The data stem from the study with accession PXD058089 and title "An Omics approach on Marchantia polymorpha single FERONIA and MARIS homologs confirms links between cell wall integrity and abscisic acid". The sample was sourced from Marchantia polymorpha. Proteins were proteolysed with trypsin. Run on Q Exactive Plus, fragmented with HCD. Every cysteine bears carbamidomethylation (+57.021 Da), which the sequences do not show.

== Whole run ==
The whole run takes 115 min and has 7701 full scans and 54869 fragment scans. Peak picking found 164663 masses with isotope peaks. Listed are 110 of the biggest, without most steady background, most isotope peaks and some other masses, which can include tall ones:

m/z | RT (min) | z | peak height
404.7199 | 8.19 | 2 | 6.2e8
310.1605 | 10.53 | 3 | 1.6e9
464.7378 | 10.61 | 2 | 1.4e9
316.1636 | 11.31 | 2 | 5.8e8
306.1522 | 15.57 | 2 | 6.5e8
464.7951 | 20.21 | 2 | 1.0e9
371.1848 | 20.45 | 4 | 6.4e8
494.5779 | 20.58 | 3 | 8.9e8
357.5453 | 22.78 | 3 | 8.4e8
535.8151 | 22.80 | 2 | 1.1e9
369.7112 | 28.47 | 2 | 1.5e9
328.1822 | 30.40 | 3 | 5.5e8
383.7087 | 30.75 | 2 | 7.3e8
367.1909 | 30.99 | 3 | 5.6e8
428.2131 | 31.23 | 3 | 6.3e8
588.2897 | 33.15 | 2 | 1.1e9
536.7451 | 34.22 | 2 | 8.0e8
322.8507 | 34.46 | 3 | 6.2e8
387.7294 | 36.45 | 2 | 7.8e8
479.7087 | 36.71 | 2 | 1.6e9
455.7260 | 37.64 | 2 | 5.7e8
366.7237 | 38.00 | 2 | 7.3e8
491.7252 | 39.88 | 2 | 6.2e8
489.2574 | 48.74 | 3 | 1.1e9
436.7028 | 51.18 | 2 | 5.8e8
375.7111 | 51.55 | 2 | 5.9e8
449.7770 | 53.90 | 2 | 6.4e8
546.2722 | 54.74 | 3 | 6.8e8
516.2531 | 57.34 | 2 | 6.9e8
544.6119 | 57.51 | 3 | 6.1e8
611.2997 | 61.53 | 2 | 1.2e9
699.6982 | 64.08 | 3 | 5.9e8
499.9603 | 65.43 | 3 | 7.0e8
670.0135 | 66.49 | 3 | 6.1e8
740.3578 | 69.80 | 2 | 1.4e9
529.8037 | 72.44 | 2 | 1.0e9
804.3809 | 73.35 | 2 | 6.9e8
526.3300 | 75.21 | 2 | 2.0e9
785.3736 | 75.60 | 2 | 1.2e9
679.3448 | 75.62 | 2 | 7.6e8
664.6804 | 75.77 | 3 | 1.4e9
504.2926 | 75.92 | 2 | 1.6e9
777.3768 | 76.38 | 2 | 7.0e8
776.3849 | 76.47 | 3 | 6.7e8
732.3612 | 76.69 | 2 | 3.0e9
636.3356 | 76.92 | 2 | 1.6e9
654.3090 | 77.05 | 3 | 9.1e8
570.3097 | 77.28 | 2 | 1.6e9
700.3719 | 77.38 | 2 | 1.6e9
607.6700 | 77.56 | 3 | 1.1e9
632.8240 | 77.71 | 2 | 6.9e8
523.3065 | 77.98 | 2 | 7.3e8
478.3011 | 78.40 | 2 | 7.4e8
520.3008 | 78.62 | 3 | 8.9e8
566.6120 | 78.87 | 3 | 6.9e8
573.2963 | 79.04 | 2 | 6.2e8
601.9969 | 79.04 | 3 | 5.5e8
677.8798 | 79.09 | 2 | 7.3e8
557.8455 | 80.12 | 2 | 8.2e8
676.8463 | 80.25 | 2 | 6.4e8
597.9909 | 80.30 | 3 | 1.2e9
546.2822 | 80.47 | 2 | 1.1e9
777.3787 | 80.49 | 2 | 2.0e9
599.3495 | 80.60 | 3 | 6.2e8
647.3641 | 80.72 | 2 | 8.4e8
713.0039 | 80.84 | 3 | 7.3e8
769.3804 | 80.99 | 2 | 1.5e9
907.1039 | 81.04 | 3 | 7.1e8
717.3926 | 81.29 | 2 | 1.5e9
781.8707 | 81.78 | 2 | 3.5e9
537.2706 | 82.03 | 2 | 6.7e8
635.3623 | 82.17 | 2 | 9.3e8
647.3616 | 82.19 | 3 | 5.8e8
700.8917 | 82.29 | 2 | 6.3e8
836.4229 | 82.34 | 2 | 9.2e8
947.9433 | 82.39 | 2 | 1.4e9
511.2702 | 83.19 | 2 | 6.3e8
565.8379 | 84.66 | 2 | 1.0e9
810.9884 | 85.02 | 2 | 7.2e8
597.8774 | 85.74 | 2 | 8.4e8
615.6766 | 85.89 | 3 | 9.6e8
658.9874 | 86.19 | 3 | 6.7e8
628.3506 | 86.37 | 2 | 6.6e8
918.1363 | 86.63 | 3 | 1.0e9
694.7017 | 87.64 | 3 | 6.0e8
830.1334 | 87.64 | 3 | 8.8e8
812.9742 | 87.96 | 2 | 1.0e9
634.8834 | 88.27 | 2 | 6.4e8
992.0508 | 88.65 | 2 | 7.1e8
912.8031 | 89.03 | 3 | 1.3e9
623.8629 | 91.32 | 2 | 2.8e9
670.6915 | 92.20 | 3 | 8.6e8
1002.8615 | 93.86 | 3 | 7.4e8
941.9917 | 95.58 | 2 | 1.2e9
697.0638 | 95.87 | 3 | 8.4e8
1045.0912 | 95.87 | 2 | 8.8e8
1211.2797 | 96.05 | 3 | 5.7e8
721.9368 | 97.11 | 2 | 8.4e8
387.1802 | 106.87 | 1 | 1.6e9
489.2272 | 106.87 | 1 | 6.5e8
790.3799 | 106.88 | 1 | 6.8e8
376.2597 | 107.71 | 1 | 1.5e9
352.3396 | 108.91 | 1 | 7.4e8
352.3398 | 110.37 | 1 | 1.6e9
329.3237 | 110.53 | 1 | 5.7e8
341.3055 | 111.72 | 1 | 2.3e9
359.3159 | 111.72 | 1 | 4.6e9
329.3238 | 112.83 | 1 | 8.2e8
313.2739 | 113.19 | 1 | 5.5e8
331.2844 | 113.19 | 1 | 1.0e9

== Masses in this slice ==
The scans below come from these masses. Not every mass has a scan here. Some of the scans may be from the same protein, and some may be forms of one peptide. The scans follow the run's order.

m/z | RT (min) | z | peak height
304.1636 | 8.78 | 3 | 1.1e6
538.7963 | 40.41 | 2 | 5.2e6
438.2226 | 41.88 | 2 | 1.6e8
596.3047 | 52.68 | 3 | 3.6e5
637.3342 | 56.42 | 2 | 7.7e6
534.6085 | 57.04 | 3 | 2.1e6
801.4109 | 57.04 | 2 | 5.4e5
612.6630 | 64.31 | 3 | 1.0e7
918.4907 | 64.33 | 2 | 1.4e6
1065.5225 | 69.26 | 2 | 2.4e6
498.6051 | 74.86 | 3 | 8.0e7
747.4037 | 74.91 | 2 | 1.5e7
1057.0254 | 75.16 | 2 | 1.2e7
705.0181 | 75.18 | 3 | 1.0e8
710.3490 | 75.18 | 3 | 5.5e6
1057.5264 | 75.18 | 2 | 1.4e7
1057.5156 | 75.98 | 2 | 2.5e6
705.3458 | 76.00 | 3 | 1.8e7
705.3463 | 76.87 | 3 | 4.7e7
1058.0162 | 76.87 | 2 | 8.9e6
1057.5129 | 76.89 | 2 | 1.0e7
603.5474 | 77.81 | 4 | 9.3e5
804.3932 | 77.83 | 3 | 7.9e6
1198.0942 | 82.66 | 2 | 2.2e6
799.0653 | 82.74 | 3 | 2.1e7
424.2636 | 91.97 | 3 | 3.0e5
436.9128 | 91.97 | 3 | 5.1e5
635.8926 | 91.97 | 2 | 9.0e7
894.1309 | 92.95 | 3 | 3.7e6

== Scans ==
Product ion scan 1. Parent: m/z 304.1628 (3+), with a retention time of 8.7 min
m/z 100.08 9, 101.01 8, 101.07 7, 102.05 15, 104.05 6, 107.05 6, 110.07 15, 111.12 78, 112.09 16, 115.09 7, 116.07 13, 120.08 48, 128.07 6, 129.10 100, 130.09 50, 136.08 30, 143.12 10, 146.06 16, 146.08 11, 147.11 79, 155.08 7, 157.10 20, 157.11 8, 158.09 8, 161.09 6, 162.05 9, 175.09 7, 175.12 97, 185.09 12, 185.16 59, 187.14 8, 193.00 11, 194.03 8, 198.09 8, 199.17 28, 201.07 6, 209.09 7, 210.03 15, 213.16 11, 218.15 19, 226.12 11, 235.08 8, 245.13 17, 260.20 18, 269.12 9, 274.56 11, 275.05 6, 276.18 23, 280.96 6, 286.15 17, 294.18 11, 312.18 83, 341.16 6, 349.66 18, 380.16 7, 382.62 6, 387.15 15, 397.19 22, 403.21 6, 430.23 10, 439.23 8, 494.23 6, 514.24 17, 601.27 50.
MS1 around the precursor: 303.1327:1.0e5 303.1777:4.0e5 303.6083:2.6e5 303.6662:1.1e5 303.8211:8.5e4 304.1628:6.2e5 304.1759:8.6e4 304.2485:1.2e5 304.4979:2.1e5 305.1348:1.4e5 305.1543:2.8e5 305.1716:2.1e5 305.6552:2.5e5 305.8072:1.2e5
Candidates: {"IVPSSDHR": 0.98}
Peak identities:
y1	175.12
y2	312.18
y4	514.24
y5	601.27
y6^2	349.66
b2	213.16
y1-18	157.11
y1-17	158.09
a2	185.16
int. PSSD	387.15
immonium H	110.07
immonium R-17	112.09

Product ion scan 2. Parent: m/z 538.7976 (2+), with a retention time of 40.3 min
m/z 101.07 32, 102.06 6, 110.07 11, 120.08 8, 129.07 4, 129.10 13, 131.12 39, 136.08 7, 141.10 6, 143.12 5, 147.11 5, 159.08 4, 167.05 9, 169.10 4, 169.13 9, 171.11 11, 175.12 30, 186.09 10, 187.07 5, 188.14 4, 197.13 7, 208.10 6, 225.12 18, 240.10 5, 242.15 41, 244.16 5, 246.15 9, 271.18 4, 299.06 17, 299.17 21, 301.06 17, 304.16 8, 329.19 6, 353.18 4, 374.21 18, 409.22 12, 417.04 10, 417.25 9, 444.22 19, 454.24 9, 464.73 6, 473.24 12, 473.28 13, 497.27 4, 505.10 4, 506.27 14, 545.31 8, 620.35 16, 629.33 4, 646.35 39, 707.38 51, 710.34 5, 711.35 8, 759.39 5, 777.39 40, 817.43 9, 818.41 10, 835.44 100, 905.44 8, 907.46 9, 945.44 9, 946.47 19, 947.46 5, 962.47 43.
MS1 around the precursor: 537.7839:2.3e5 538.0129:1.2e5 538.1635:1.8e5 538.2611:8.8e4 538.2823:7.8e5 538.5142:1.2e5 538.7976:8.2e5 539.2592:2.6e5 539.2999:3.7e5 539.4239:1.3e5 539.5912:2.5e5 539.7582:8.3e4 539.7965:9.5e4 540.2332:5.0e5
Candidates: {"LQQSFVQAR": 0.99}
Peak identities:
y1	175.12
y2	246.15
y3	374.21
y4	473.28
y5	620.35
y6	707.38
y7	835.44
b2	242.15
y7-18	817.43
y7-17	818.41
y7-18^2	409.22
y8-17	946.47
b2-17	225.12
b3-17	353.18
int. VQA	299.17
immonium Q	101.07
immonium F	120.08

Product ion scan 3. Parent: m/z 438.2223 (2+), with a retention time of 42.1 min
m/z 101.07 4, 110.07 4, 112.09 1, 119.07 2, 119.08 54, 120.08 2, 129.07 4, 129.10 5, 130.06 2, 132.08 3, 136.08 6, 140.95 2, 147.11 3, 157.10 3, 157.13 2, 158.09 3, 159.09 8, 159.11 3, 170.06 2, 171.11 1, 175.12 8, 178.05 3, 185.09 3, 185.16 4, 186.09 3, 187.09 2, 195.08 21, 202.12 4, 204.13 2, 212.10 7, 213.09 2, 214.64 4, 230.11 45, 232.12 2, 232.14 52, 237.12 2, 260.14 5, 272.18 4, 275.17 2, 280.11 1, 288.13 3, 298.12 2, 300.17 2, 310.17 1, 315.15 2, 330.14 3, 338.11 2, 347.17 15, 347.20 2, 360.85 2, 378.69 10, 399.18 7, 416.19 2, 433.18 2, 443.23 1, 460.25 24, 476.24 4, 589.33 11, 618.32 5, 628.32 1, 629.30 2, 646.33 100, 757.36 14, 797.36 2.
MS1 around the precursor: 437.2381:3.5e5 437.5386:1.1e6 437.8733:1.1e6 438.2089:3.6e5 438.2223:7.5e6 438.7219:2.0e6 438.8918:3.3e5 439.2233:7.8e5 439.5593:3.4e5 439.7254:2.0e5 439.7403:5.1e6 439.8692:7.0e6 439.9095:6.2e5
Candidates: {"TQWLDGR": 0.99}
Peak identities:
y1	175.12
y2	232.14
y3	347.17
y4	460.25
y5	646.33
b2	230.11
b3	416.19
y1-17	158.09
y3-17	330.14
y5-18	628.32
y5-17	629.30
y5-17^2	315.15
y6-17	757.36
y6-18^2	378.69
b2-18	212.10
b2-17	213.09
a2	202.12
int. WL-28	272.18
int. WL	300.17
immonium Q	101.07
immonium R-17	112.09
immonium W	159.09

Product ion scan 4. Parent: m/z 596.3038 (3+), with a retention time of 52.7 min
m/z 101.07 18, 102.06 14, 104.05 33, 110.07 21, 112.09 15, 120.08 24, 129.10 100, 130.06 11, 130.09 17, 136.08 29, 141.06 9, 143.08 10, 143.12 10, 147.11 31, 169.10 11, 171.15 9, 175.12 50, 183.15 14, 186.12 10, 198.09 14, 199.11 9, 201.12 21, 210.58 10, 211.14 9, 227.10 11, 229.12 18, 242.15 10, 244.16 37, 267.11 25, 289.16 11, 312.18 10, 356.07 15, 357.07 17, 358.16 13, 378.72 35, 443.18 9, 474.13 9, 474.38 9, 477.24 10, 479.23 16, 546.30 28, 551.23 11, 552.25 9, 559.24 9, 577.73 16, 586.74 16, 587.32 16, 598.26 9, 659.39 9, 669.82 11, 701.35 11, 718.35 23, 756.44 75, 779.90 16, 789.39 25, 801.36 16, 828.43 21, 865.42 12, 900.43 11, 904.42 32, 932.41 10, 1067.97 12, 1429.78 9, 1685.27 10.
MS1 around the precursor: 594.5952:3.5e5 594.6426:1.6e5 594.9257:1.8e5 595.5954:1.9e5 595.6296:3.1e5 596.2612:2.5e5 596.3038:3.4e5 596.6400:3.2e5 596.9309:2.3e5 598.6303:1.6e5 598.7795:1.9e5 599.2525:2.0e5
Candidates: {"MPESETEKVPISAVNR": 0.99}
Peak identities:
y1	175.12
y2	289.16
y5	546.30
y6	659.39
y7	756.44
y7^2	378.72
y13	1429.78
y14^2	779.90
y15^2	828.43
b8	932.41
int. PESE	443.18
immonium E	102.06
immonium M	104.05
immonium R-17	112.09

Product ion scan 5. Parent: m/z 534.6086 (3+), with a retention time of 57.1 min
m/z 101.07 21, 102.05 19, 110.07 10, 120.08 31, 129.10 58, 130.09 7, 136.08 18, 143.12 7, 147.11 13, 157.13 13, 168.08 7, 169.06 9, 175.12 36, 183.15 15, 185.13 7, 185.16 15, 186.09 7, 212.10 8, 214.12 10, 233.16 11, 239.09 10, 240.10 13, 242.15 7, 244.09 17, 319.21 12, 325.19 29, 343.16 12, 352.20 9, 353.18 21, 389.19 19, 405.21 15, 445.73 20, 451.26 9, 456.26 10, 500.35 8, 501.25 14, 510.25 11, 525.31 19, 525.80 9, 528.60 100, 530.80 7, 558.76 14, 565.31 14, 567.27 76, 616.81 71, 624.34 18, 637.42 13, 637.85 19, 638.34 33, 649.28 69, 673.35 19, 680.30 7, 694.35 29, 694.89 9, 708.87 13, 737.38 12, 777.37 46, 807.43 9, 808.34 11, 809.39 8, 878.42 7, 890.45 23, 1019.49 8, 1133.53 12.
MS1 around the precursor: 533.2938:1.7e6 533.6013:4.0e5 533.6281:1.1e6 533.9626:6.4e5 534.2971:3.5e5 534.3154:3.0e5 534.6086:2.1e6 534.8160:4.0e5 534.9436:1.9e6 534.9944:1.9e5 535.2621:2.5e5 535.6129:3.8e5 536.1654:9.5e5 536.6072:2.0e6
Candidates: {"QGALVNELKDETER": 0.99}
Peak identities:
y1	175.12
y3	405.21
y5	649.28
y6	777.37
y6^2	389.19
y7	890.45
y7^2	445.73
y8	1019.49
y8^2	510.25
y9	1133.53
y9^2	567.27
y10^2	616.81
y11^2	673.35
y12^2	708.87
y13^2	737.38
b2	186.09
y8-18^2	501.25
y9-17^2	558.76
b2-18	168.08
b2-17	169.06
b3-17	240.10
b4-18	352.20
b4-17	353.18
b5-18	451.26
b6-18	565.31
b7-18	694.35
b8-18	807.43
a1	101.07
precursor-18^3	528.60
int. AL-28	157.13
int. AL	185.13
int. VN	214.12
int. GAL	242.15
int. NE	244.09
int. VNE	343.16
immonium E	102.05

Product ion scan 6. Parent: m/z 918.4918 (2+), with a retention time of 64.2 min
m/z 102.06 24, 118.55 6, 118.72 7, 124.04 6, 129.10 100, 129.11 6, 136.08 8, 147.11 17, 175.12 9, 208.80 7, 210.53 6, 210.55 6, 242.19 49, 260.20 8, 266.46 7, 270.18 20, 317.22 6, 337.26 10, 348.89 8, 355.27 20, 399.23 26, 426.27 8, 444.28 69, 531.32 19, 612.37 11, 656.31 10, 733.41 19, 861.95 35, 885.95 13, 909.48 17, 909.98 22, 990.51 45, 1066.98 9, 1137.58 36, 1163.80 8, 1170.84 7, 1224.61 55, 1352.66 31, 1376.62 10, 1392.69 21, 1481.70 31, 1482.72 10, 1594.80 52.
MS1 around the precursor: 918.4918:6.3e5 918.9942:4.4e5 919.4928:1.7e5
Candidates: {"IKLEQSFAGETTSPSIK": 0.99}
Peak identities:
y1	147.11
y2	260.20
y4	444.28
y5	531.32
y7	733.41
y10	990.51
y11	1137.58
y12	1224.61
y13	1352.66
y14	1481.70
y15	1594.80
y16^2	861.95
b2	242.19
b3	355.27
b5	612.37
b13	1392.69
y1-18	129.10
y4-18	426.27
b3-18	337.26
precursor-18^2	909.48
precursor-17^2	909.98
immonium E	102.06

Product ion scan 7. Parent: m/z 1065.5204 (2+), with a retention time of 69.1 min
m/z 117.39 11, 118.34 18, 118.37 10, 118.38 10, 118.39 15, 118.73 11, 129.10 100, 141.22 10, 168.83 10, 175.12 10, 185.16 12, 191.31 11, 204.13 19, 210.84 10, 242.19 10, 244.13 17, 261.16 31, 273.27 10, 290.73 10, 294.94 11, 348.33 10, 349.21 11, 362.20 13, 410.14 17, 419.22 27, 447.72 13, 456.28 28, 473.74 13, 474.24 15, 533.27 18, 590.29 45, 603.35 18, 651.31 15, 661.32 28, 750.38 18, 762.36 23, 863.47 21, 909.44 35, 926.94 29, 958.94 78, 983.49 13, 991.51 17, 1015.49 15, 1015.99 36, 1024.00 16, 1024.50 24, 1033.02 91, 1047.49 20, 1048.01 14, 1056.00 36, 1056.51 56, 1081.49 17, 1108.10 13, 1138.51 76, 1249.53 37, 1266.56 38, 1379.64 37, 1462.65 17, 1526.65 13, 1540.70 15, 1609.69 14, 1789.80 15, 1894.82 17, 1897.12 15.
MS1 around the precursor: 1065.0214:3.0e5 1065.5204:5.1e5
Candidates: {"VIKDFM[+15.9949]IQGGDFTAGNGTGGK selected as M+1": 0.99}
Peak identities:
y2	204.13
y3	261.16
y4	362.20
y5	419.22
y6	533.27
y7	590.29
y8	661.32
y9	762.36
y10	909.44
y12	1081.49
y13	1138.51
y14	1266.56
y15	1379.64
y19^2	958.94
y20^2	1015.49
b4	456.28
b5	603.35
b6	750.38
b7	863.47
b8	991.51
y1-18	129.10
y3-17	244.13
y14-17	1249.53
y19-64^2	926.94
a2	185.16
precursor-64^2	1033.02
precursor-17^2	1056.51
int. IK	242.19
int. DFM[+15.9949]	410.14
y20^2 13C	1015.99

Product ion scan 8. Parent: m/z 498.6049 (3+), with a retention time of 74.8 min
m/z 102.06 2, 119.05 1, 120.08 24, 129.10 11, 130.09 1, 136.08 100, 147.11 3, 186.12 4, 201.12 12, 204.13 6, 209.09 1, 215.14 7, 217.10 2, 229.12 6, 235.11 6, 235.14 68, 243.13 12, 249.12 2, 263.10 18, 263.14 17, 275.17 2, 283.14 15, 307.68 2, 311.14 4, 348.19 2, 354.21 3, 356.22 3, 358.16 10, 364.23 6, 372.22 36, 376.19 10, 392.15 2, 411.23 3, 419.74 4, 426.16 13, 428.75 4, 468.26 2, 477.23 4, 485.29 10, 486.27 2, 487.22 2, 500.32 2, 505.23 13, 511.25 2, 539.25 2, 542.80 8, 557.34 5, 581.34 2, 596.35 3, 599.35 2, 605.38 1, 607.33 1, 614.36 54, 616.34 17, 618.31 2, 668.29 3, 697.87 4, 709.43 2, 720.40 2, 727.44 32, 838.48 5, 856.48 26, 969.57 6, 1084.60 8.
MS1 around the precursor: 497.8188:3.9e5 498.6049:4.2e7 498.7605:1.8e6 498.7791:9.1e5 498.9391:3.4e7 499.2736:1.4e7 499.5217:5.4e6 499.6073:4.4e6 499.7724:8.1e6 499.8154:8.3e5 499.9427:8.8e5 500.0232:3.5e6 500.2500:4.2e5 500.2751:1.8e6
Candidates: {"VYFDIEIGGKPAGK": 0.99}
Peak identities:
y1	147.11
y2	204.13
y3	275.17
y4	372.22
y5	500.32
y6	557.34
y7	614.36
y7^2	307.68
y8	727.44
y8^2	364.23
y9	856.48
y9^2	428.75
y10	969.57
y10^2	485.29
y11	1084.60
y11^2	542.80
y12^2	616.34
y13^2	697.87
b2	263.14
y1-18	129.10
y1-17	130.09
y2-18	186.12
y4-18	354.21
y9-18	838.48
y9-18^2	419.74
y12-18^2	607.33
a2	235.14
int. DI-28	201.12
int. IE-28	215.14
int. DI	229.12
int. FD-28	235.11
int. IE	243.13
int. FD	263.10
int. YF-28	283.14
int. YF	311.14
int. DIE	358.16
int. FDI	376.19
int. YFD	426.16
int. FDIE	505.23
int. YFDI	539.25
immonium E	102.06
immonium F	120.08
immonium Y	136.08

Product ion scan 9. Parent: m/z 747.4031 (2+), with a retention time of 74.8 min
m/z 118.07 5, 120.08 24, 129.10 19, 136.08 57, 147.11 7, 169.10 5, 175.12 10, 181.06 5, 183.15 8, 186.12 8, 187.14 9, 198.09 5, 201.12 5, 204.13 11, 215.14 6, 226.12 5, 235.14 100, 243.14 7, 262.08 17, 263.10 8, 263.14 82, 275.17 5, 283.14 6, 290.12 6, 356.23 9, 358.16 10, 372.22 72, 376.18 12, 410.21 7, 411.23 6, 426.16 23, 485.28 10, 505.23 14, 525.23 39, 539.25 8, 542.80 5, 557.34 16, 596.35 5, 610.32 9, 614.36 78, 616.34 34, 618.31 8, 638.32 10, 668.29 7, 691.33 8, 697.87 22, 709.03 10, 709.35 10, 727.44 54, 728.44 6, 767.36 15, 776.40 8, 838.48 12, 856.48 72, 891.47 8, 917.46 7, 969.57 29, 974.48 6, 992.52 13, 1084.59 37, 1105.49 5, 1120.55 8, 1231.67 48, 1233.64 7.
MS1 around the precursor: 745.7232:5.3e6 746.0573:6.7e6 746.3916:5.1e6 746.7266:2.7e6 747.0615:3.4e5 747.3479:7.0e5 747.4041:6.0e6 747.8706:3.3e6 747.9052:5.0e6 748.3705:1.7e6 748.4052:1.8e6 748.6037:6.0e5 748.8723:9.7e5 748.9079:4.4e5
Same neutral mass as scan 8, in a different charge state and at about the same time. Recurring here: scan 8's y8, y9, y10, y10^2, y11, y11^2, y12^2 and y13^2.
Candidates: {"VYFDIEIGGKPAGK": 0.99}
Peak identities:
y1	147.11
y2	204.13
y3	275.17
y4	372.22
y6	557.34
y7	614.36
y8	727.44
y9	856.48
y10	969.57
y10^2	485.28
y11	1084.59
y11^2	542.80
y12	1231.67
y12^2	616.34
y13^2	697.87
b2	263.14
b3	410.21
b4	525.23
b5	638.32
b6	767.36
b11^2	610.32
y1-18	129.10
y2-18	186.12
y9-18	838.48
a2	235.14
int. PA	169.10
int. PAG	226.12
int. FD	263.10
int. IGGK	356.23
int. DIE	358.16
int. FDI	376.18
int. YFD	426.16
int. FDIE	505.23
int. YFDI	539.25
immonium F	120.08
immonium Y	136.08

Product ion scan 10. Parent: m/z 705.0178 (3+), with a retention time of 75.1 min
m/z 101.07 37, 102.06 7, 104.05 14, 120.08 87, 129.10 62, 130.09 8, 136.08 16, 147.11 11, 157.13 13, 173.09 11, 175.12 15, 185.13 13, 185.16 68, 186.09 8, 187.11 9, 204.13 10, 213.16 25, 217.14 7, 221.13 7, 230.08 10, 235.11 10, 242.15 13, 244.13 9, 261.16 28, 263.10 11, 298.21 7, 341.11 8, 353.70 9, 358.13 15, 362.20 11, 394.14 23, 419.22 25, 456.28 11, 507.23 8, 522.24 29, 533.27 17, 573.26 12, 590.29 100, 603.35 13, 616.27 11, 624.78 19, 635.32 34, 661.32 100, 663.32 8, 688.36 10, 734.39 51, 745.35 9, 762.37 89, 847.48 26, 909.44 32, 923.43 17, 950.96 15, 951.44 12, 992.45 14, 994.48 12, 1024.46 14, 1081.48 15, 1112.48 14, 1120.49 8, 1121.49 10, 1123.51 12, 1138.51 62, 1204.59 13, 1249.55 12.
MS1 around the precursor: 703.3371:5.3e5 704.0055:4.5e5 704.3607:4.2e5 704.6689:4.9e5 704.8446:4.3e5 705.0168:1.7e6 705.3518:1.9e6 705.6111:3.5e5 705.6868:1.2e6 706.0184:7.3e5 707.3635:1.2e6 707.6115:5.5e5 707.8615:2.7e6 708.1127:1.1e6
Candidates: {"VIKDFMIQGGDFTAGNGTGGK": 0.99}
Peak identities:
y1	147.11
y2	204.13
y3	261.16
y4	362.20
y5	419.22
y6	533.27
y7	590.29
y8	661.32
y9	762.37
y10	909.44
y11	1024.46
y13	1138.51
b2	213.16
b4	456.28
b5	603.35
b6	734.39
b7	847.48
y1-18	129.10
y1-17	130.09
y2-17	187.11
y3-17	244.13
y4-17^2	173.09
y7-17	573.26
y9-17	745.35
y13-17	1121.49
y14-17	1249.55
y14-18^2	624.78
a2	185.16
int. QG	186.09
int. GGD	230.08
int. DF-28	235.11
int. IQ	242.15
int. DF	263.10
int. QGGD	358.13
int. DFM	394.14
int. DFMI	507.23
int. KDFM	522.24
immonium Q	101.07
immonium M	104.05
immonium F	120.08

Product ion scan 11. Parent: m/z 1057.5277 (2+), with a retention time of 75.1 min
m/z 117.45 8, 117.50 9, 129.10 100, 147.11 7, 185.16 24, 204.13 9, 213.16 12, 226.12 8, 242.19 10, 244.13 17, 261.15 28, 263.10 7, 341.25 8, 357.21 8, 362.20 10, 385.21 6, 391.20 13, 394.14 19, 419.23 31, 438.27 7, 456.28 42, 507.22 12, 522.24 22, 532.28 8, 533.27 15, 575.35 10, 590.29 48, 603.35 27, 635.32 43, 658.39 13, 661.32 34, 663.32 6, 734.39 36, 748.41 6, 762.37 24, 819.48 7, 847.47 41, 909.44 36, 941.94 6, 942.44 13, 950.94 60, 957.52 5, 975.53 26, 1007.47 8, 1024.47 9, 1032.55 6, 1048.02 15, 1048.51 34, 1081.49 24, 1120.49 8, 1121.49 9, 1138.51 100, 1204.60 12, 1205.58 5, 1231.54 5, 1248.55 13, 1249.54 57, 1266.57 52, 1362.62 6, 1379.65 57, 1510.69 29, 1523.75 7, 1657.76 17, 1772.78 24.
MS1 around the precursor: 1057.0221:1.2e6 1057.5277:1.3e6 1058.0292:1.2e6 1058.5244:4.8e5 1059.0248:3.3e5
Candidates: {"VIKDFMIQGGDFTAGNGTGGK selected as M+1": 0.99}
Peak identities:
y1	147.11
y2	204.13
y3	261.15
y4	362.20
y5	419.23
y6	533.27
y7	590.29
y8	661.32
y9	762.37
y10	909.44
y11	1024.47
y12	1081.49
y13	1138.51
y14	1266.57
y15	1379.65
y16	1510.69
y17	1657.76
y18	1772.78
y19^2	950.94
b2	213.16
b3	341.25
b4	456.28
b5	603.35
b6	734.39
b7	847.47
b8	975.53
b9	1032.55
b11	1204.60
b14	1523.75
y1-18	129.10
y3-17	244.13
y13-18	1120.49
y13-17	1121.49
y14-18	1248.55
y14-17	1249.54
y15-17	1362.62
y19-18^2	941.94
y19-17^2	942.44
b4-18	438.27
b8-18	957.52
a2	185.16
a5	575.35
a7	819.48
precursor-18^2	1048.02
precursor-17^2	1048.51
int. IK	242.19
int. DF	263.10
int. IKD	357.21
int. KDF	391.20
int. DFM	394.14
int. DFMI	507.22
int. KDFM	522.24

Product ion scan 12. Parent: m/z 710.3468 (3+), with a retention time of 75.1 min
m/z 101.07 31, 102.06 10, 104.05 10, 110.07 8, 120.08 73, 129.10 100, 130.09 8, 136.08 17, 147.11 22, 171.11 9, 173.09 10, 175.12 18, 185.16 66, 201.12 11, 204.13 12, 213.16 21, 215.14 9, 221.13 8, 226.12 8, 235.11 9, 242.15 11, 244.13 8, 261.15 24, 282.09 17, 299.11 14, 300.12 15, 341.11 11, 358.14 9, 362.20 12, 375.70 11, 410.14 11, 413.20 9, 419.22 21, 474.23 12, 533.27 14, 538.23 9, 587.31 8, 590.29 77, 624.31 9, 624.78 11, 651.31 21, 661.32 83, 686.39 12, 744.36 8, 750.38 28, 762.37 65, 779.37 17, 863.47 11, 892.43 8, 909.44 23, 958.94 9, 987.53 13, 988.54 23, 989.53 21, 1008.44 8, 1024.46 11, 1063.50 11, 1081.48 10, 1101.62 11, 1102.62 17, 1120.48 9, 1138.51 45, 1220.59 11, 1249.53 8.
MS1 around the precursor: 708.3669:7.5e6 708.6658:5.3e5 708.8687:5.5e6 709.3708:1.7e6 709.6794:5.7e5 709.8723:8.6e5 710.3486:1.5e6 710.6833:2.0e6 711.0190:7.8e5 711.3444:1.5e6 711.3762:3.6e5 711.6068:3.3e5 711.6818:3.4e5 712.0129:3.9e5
Relative to scan 10, this peptide measures about 15.99 Da heavier. Recurring here: that scan's y4, y5, y6, y7, y8, y9, y10 and y13. Shifted by that mass: that scan's b6 to 750.38, b7 to 863.47.
Candidates: {"VIKDFM[+15.9949]IQGGDFTAGNGTGGK": 0.99}
Peak identities:
y1	147.11
y2	204.13
y3	261.15
y4	362.20
y5	419.22
y6	533.27
y7	590.29
y8	661.32
y9	762.37
y10	909.44
y13	1138.51
y19^2	958.94
b2	213.16
b6	750.38
b6^2	375.70
b7	863.47
b11	1220.59
y1-18	129.10
y1-17	130.09
y3-17	244.13
y4-17^2	173.09
y9-18	744.36
y14-17	1249.53
y14-18^2	624.78
b6-64	686.39
a2	185.16
int. IQ	242.15
int. QGGD	358.14
int. DFM[+15.9949]	410.14
int. KDFM[+15.9949]	538.23
immonium Q	101.07
immonium M	104.05
immonium F	120.08

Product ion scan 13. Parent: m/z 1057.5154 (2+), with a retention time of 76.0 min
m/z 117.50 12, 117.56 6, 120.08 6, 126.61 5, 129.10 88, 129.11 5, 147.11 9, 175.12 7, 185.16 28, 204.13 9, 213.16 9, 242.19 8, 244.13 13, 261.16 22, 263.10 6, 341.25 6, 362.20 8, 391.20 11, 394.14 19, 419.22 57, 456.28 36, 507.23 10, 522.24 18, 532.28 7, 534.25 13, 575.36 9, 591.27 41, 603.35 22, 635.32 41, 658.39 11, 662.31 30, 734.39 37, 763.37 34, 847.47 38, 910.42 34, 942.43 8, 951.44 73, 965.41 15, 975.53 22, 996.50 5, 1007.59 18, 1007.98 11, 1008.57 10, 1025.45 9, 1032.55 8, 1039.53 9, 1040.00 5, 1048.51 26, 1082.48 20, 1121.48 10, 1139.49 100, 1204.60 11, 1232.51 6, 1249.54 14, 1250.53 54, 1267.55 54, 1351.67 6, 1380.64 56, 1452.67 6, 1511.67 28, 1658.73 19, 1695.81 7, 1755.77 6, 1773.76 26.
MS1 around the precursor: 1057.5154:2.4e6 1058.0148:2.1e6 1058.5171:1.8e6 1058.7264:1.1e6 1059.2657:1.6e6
Relative to scan 10, the neutral mass is about 0.98 Da heavier. Recurring here: that scan's b5, b6, b7, y1, y2, y3, y4 and y5. Shifted by that mass: that scan's y6 to 534.25, y7 to 591.27, y8 to 662.31, y9 to 763.37, y10 to 910.42.
Candidates: {"VIKDFMIQGGDFTAGN[+0.9840]GTGGK": 0.99}
Peak identities:
y1	147.11
y2	204.13
y3	261.16
y4	362.20
y5	419.22
y6	534.25
y7	591.27
y8	662.31
y9	763.37
y10	910.42
y11	1025.45
y12	1082.48
y13	1139.49
y14	1267.55
y15	1380.64
y16	1511.67
y17	1658.73
y18	1773.76
y19^2	951.44
y20^2	1007.98
b2	213.16
b3	341.25
b4	456.28
b5	603.35
b6	734.39
b7	847.47
b8	975.53
b9	1032.55
b11	1204.60
b12	1351.67
b16	1695.81
y1-18	129.10
y3-17	244.13
y13-18	1121.48
y14-18	1249.54
y14-17	1250.53
y18-18	1755.77
y19-18^2	942.43
a2	185.16
a5	575.36
precursor-18^2	1048.51
int. IK	242.19
int. DF	263.10
int. KDF	391.20
int. DFM	394.14
int. DFMI	507.23
int. KDFM	522.24
immonium F	120.08

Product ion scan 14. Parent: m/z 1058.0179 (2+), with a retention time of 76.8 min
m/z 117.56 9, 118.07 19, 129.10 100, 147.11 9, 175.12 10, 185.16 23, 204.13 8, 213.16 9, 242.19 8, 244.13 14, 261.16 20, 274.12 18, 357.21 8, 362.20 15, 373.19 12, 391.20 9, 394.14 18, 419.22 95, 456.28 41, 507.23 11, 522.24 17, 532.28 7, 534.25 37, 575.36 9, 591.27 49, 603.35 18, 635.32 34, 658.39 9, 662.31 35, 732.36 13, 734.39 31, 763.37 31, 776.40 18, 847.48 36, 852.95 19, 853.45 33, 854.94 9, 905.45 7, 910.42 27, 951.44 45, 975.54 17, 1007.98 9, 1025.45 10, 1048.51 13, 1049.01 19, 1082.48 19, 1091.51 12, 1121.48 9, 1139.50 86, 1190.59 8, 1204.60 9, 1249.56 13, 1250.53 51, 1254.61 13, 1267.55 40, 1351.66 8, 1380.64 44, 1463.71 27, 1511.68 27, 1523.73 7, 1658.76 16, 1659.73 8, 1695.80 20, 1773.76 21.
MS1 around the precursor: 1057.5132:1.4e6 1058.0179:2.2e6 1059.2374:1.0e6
Candidates: {"VIKDFMIQGGDFTAGN[+0.9840]GTGGK selected as M+1": 0.90}
Peak identities:
y1	147.11
y2	204.13
y3	261.16
y4	362.20
y5	419.22
y6	534.25
y7	591.27
y8	662.31
y9	763.37
y10	910.42
y11	1025.45
y12	1082.48
y13	1139.50
y14	1267.55
y15	1380.64
y16	1511.68
y17	1658.76
y18	1773.76
y19^2	951.44
y20^2	1007.98
b2	213.16
b4	456.28
b5	603.35
b6	734.39
b7	847.48
b8	975.54
b11	1204.60
b16	1695.80
y1-18	129.10
y3-17	244.13
y13-18	1121.48
y14-17	1250.53
a2	185.16
precursor-18^2	1048.51
precursor-17^2	1049.01
int. IK	242.19
int. IKD	357.21
int. MIQ	373.19
int. KDF	391.20
int. DFM	394.14
int. DFMI	507.23
int. KDFM	522.24

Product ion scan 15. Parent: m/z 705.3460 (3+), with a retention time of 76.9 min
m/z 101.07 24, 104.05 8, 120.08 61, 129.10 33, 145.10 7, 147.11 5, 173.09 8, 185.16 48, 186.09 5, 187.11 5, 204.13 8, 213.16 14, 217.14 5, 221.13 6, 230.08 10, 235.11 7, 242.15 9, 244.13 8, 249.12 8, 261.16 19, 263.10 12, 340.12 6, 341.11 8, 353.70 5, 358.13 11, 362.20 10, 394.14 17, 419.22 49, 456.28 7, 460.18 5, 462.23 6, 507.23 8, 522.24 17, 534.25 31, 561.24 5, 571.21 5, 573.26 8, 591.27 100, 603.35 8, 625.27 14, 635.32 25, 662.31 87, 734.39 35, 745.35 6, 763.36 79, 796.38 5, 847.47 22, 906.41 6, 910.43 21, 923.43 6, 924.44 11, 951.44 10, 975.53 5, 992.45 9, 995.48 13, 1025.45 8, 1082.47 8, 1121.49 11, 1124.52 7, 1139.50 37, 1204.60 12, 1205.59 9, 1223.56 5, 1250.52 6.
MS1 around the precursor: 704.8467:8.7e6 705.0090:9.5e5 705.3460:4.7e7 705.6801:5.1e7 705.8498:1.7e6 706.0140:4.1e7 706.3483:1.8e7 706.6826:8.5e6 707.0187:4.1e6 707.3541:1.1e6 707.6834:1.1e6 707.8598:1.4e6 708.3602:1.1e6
The same neutral mass as scan 13, at another charge. Recurring here: scan 13's y7, y8, y9, y10, y11, y12, y13 and y19^2.
Candidates: {"VIKDFMIQGGDFTAGN[+0.9840]GTGGK": 0.99}
Peak identities:
y1	147.11
y2	204.13
y3	261.16
y4	362.20
y5	419.22
y6	534.25
y7	591.27
y8	662.31
y9	763.36
y10	910.43
y11	1025.45
y12	1082.47
y13	1139.50
y19^2	951.44
b2	213.16
b4	456.28
b5	603.35
b6	734.39
b7	847.47
b8	975.53
b11	1204.60
y1-18	129.10
y2-17	187.11
y3-17	244.13
y4-17^2	173.09
y7-18	573.26
y9-18	745.35
y13-18	1121.49
y13-18^2	561.24
y14-17	1250.52
y14-18^2	625.27
a2	185.16
int. QG	186.09
int. FT-28	221.13
int. GGD	230.08
int. DF-28	235.11
int. IQ	242.15
int. FT	249.12
int. DF	263.10
int. QGGD	358.13
int. DFM	394.14
int. DFMI	507.23
int. KDFM	522.24
immonium Q	101.07
immonium M	104.05
immonium F	120.08

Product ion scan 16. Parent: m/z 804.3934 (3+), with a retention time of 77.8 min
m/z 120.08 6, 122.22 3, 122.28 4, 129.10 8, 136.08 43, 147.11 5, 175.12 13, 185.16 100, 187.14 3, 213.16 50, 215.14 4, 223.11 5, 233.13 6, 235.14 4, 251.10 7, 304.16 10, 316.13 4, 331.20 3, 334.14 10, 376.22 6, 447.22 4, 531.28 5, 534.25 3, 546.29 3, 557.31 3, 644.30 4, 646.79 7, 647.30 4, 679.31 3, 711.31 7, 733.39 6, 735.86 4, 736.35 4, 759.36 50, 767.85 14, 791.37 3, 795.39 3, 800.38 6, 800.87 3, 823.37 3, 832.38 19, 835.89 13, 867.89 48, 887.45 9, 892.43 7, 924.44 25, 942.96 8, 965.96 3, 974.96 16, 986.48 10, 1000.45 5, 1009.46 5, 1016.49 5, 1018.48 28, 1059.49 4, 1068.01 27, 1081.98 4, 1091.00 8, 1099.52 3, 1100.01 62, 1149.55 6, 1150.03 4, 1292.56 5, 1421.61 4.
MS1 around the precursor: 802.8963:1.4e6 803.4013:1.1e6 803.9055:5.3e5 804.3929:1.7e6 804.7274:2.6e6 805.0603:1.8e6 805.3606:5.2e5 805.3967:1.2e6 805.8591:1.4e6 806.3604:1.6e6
Candidates: {"LVYSTLAELEEM[+15.9949]EKPQTEER": 0.99}
Peak identities:
y1	175.12
y2	304.16
y4	534.25
y6	759.36
y7	887.45
y10^2	646.79
y11	1421.61
y11^2	711.31
y12^2	767.85
y13^2	832.38
y14^2	867.89
y15^2	924.44
y16^2	974.96
y17^2	1018.48
y18^2	1100.01
y19^2	1149.55
b2	213.16
b3	376.22
y5-18	644.30
y11-64^2	679.31
y12-64^2	735.86
y13-64^2	800.38
y13-18^2	823.37
y14-64^2	835.89
y15-64^2	892.43
y16-64^2	942.96
y16-18^2	965.96
y17-64^2	986.48
y17-18^2	1009.46
y18-64^2	1068.01
y18-18^2	1091.00
b5-18	546.29
a2	185.16
int. TL-28	187.14
int. TL	215.14
int. YS-28	223.11
int. YS	251.10
immonium Y	136.08
y12-64^2 13C	736.35

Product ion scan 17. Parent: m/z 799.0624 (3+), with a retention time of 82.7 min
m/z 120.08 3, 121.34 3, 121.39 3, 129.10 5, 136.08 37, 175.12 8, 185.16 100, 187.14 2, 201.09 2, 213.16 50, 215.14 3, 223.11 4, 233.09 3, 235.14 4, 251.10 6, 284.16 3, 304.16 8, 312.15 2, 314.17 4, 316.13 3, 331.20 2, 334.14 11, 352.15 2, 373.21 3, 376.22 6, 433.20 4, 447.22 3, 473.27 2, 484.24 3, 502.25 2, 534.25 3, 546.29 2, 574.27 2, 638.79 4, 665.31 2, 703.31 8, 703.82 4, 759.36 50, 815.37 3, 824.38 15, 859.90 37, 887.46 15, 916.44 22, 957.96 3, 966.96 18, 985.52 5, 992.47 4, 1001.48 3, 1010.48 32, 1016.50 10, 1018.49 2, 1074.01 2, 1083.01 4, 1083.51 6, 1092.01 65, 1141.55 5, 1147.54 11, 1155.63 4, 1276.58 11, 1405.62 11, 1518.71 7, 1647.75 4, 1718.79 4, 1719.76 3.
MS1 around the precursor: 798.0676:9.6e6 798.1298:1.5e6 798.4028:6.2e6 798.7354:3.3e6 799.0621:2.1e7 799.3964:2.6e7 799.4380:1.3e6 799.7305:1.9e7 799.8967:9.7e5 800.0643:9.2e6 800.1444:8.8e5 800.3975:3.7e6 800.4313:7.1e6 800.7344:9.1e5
Compared with scan 16, this peptide measures about 15.99 Da lighter. The peaks in common include that scan's b2, b3, y1, y2, y4, y6 and y7. Shifted by that mass, divided by the ion's charge: scan 16's y10^2 to 638.79, y11 to 1405.62, y11^2 to 703.31, y13^2 to 824.38, y14^2 to 859.90.
Candidates: {"LVYSTLAELEEMEKPQTEER": 0.99}
Peak identities:
y1	175.12
y2	304.16
y3	433.20
y4	534.25
y6	759.36
y7	887.46
y8	1016.50
y9	1147.54
y9^2	574.27
y10	1276.58
y10^2	638.79
y11	1405.62
y11^2	703.31
y12	1518.71
y13	1647.75
y13^2	824.38
y14	1718.79
y14^2	859.90
y15^2	916.44
y16^2	966.96
y17^2	1010.48
y18^2	1092.01
y19^2	1141.55
b2	213.16
b3	376.22
y13-18^2	815.37
y16-18^2	957.96
y17-18^2	1001.48
y18-18^2	1083.01
b5-18	546.29
a2	185.16
int. TL-28	187.14
int. AE	201.09
int. TL	215.14
int. YS-28	223.11
int. YS-18	233.09
int. YS	251.10
int. LAE	314.17
int. YST-18	334.14
int. YST	352.15
int. STLA	373.21
immonium Y	136.08
y18-18^2 13C	1083.51

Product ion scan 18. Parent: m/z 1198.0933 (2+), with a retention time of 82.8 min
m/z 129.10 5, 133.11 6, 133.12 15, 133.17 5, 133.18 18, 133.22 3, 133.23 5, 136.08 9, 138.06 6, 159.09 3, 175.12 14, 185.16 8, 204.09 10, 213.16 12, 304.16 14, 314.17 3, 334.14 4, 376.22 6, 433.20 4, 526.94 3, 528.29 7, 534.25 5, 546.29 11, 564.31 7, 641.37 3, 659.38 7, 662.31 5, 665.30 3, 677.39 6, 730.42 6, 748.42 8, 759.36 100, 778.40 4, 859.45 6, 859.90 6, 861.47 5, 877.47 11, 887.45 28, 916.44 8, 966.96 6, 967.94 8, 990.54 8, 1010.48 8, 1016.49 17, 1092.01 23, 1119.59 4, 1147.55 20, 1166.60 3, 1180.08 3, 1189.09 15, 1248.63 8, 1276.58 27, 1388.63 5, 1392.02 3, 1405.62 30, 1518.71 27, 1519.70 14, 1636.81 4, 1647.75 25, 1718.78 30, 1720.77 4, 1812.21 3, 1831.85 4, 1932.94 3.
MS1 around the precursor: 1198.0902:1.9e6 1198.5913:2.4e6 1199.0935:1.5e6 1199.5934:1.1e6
Same neutral mass as scan 17, at another charge and at about the same time. Shared peaks include scan 17's y12, y13, y14, y14^2, y15^2, y16^2, y17^2 and y18^2.
Candidates: {"LVYSTLAELEEMEKPQTEER": 0.99}
Peak identities:
y1	175.12
y2	304.16
y3	433.20
y4	534.25
y5	662.31
y6	759.36
y7	887.45
y8	1016.49
y9	1147.55
y10	1276.58
y11	1405.62
y12	1518.71
y13	1647.75
y14	1718.78
y14^2	859.90
y15	1831.85
y15^2	916.44
y16	1932.94
y16^2	966.96
y17^2	1010.48
y18^2	1092.01
b2	213.16
b3	376.22
b5	564.31
b6	677.39
b7	748.42
b8	877.47
b9	990.54
b10	1119.59
b11	1248.63
b14	1636.81
b5-18	546.29
b6-18	659.38
b7-18	730.42
b8-18	859.45
a2	185.16
precursor-18^2	1189.09
int. LAE	314.17
immonium Y	136.08

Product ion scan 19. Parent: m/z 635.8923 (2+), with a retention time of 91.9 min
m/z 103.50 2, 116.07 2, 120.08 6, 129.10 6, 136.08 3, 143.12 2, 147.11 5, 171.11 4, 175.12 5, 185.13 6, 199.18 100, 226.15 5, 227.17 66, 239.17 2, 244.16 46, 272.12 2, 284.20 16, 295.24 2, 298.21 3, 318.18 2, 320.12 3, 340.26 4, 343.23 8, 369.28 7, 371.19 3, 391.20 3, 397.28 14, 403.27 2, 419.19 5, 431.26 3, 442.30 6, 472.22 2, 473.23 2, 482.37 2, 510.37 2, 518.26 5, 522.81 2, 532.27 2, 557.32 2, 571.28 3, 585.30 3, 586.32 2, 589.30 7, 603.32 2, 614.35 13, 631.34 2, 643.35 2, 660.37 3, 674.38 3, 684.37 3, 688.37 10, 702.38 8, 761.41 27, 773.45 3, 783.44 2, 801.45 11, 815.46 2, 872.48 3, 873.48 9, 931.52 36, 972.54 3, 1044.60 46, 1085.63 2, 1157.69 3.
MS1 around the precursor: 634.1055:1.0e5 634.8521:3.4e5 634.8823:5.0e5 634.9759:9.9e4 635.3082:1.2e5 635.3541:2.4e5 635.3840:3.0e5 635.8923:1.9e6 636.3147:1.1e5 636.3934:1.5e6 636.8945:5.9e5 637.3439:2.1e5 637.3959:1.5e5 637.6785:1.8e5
Candidates: {"IILGLFGDVVPK": 0.99}
Peak identities:
y1	147.11
y2	244.16
y3	343.23
y4	442.30
y5	557.32
y6	614.35
y7	761.41
y9	931.52
y10	1044.60
y10^2	522.81
y11	1157.69
b2	227.17
b3	340.26
b4	397.28
b5	510.37
y1-18	129.10
y2-18	226.15
a2	199.18
a4	369.28
a5	482.37
int. LG-28	143.12
int. LG	171.11
int. GDV	272.12
int. ILG	284.20
int. GLF	318.18
int. FGD	320.12
int. GDVV	371.19
int. FGDV	419.19
int. LGLF	431.26
immonium F	120.08

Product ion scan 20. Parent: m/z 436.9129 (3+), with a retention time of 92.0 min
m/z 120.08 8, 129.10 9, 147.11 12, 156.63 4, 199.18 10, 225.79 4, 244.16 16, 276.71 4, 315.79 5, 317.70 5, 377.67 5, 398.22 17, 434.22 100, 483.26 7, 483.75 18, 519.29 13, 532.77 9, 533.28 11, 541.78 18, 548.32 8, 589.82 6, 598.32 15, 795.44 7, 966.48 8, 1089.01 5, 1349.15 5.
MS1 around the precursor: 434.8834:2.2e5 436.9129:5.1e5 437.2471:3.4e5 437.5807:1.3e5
Candidates: {"IILGLFGDVVPK, carrying a calcium ion in place of two protons (+37.947 Da) at an undetermined site": 0.40}
Peak identities:
y1	147.11
y2	244.16
y10^2	541.78
y11^2	598.32
b9	966.48
y1-18	129.10
y10-18^2	532.77
a2	199.18
immonium F	120.08
y10-18^2 13C	533.28

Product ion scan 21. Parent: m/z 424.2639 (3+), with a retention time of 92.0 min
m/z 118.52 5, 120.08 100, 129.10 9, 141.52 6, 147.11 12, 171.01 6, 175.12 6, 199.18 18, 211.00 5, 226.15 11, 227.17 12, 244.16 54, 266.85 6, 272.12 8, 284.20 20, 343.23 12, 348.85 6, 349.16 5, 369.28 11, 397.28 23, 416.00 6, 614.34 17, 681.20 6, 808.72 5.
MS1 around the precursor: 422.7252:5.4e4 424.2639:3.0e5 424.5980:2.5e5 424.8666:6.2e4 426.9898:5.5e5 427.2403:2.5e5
Same neutral mass as scan 19, at another charge and at about the same time. Recurring here: scan 19's b2, b4, y1, y2, y3 and y6.
Candidates: {"IILGLFGDVVPK": 0.98}
Peak identities:
y1	147.11
y2	244.16
y3	343.23
y6	614.34
b2	227.17
b4	397.28
y1-18	129.10
y2-18	226.15
a2	199.18
a4	369.28
int. GDV	272.12
int. ILG	284.20
immonium F	120.08

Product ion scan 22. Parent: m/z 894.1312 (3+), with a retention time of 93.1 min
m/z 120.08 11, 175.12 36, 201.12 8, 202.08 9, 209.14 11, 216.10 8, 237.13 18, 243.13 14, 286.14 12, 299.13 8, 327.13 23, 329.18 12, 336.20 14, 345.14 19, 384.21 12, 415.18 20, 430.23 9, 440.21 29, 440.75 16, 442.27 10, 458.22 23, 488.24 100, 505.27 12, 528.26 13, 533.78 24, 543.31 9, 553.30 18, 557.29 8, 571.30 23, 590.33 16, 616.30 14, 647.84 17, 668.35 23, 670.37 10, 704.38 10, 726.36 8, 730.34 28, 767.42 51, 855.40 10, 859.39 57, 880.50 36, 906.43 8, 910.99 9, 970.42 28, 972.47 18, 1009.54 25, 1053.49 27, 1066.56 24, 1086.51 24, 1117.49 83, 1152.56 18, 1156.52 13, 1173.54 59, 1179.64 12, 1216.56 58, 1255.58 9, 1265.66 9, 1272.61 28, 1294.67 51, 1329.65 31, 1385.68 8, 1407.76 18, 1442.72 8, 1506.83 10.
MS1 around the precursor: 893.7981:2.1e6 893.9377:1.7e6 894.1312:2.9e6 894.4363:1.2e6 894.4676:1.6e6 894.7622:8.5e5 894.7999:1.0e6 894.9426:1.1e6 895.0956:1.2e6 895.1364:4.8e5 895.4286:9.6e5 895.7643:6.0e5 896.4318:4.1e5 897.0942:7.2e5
Candidates: {"HVVFGQVIEGLDIVSNIENQPTDR selected as M+1": 0.99}
Peak identities:
y1	175.12
y4	488.24
y5	616.30
y6	730.34
y7	859.39
y8	972.47
y9	1086.51
y10	1173.54
y11	1272.61
b2	237.13
b3	336.20
b6	668.35
b7	767.42
b7^2	384.21
b8	880.50
b8^2	440.75
b9	1009.54
b9^2	505.27
b10	1066.56
b10^2	533.78
b11	1179.64
b11^2	590.33
b12	1294.67
b12^2	647.84
b13	1407.76
b13^2	704.38
b14	1506.83
b17^2	910.99
y10-17	1156.52
y11-17	1255.58
a2	209.14
int. SN	202.08
int. IE	243.13
int. GLD	286.14
int. EGLD	415.18
immonium F	120.08

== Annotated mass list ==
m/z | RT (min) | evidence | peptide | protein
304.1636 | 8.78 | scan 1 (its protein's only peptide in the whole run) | IVPSSDHR | Cohesin subunit SA-3 (A0A176WT40) (rests on one peptide)
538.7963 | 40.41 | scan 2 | LQQSFVQAR | Uncharacterized protein (A0AAF6ARM6)
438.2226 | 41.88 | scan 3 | TQWLDGR | Peptidyl-prolyl cis-trans isomerase (A0A176VMJ6)
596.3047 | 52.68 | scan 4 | MPESETEKVPISAVNR | Uncharacterized protein (A0AAF6BXN2)
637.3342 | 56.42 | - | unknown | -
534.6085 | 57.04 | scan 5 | QGALVNELKDETER | Uncharacterized protein (A0AAF6BXN2)
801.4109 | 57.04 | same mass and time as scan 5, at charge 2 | QGALVNELKDETER | Uncharacterized protein (A0AAF6BXN2)
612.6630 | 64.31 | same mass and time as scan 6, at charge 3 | IKLEQSFAGETTSPSIK | Uncharacterized protein (A0AAF6ARM6)
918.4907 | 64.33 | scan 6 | IKLEQSFAGETTSPSIK | Uncharacterized protein (A0AAF6ARM6)
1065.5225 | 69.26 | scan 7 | VIKDFM[+15.9949]IQGGDFTAGNGTGGK selected as M+1 | Peptidyl-prolyl cis-trans isomerase (A0A176VMJ6)
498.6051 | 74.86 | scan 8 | VYFDIEIGGKPAGK | Peptidyl-prolyl cis-trans isomerase (A0A176VMJ6)
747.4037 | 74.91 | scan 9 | VYFDIEIGGKPAGK | Peptidyl-prolyl cis-trans isomerase (A0A176VMJ6)
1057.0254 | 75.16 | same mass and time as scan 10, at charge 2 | VIKDFMIQGGDFTAGNGTGGK | Peptidyl-prolyl cis-trans isomerase (A0A176VMJ6)
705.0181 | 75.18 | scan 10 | VIKDFMIQGGDFTAGNGTGGK | Peptidyl-prolyl cis-trans isomerase (A0A176VMJ6)
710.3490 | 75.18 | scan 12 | VIKDFM[+15.9949]IQGGDFTAGNGTGGK | Peptidyl-prolyl cis-trans isomerase (A0A176VMJ6)
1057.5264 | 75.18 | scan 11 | VIKDFMIQGGDFTAGNGTGGK selected as M+1 | Peptidyl-prolyl cis-trans isomerase (A0A176VMJ6)
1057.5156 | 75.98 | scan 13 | VIKDFMIQGGDFTAGN[+0.9840]GTGGK | Peptidyl-prolyl cis-trans isomerase (A0A176VMJ6)
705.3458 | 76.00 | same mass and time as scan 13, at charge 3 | VIKDFMIQGGDFTAGN[+0.9840]GTGGK | Peptidyl-prolyl cis-trans isomerase (A0A176VMJ6)
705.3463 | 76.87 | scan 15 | VIKDFMIQGGDFTAGN[+0.9840]GTGGK | Peptidyl-prolyl cis-trans isomerase (A0A176VMJ6)
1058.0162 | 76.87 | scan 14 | VIKDFMIQGGDFTAGN[+0.9840]GTGGK selected as M+1 | Peptidyl-prolyl cis-trans isomerase (A0A176VMJ6)
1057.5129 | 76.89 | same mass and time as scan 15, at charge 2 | VIKDFMIQGGDFTAGN[+0.9840]GTGGK | Peptidyl-prolyl cis-trans isomerase (A0A176VMJ6)
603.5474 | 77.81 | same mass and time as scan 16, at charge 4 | LVYSTLAELEEM[+15.9949]EKPQTEER | Uncharacterized protein (A0AAF6ARM6)
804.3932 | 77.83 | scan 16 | LVYSTLAELEEM[+15.9949]EKPQTEER | Uncharacterized protein (A0AAF6ARM6)
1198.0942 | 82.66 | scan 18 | LVYSTLAELEEMEKPQTEER | Uncharacterized protein (A0AAF6ARM6)
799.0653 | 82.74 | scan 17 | LVYSTLAELEEMEKPQTEER | Uncharacterized protein (A0AAF6ARM6)
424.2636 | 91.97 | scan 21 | IILGLFGDVVPK | Peptidyl-prolyl cis-trans isomerase (A0A176VMJ6)
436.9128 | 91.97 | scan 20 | IILGLFGDVVPK with a calcium ion in place of two protons (+37.947 Da); the site is not settled (only a guess) | Peptidyl-prolyl cis-trans isomerase (A0A176VMJ6), if the peptide is right
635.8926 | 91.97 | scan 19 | IILGLFGDVVPK | Peptidyl-prolyl cis-trans isomerase (A0A176VMJ6)
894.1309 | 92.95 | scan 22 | HVVFGQVIEGLDIVSNIENQPTDR selected as M+1 | Peptidyl-prolyl cis-trans isomerase (A0A176VMJ6)

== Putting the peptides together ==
- Scans 2, 6, 16, 17 and 18: 3 peptides of Uncharacterized protein (Mp_1g18660, A0AAF6ARM6). These scans cover residues 249-257, 330-349 and 382-398 of its 420 residues.
- Scans 3, 7, 8, 9, 10, 11, 12, 13, 14, 15, 19, 21 and 22: 5 peptides of Peptidyl-prolyl cis-trans isomerase (AXG93_2024s1080, A0A176VMJ6). These scans cover residues 114-139, 164-184 and 227-257 of its 274 residues. Scan 20 may belong here too.
- Scans 4 and 5: 2 peptides of Uncharacterized protein (Mp_7g09100, A0AAF6BXN2). These scans cover residues 367-382 and 580-593 of its 947 residues.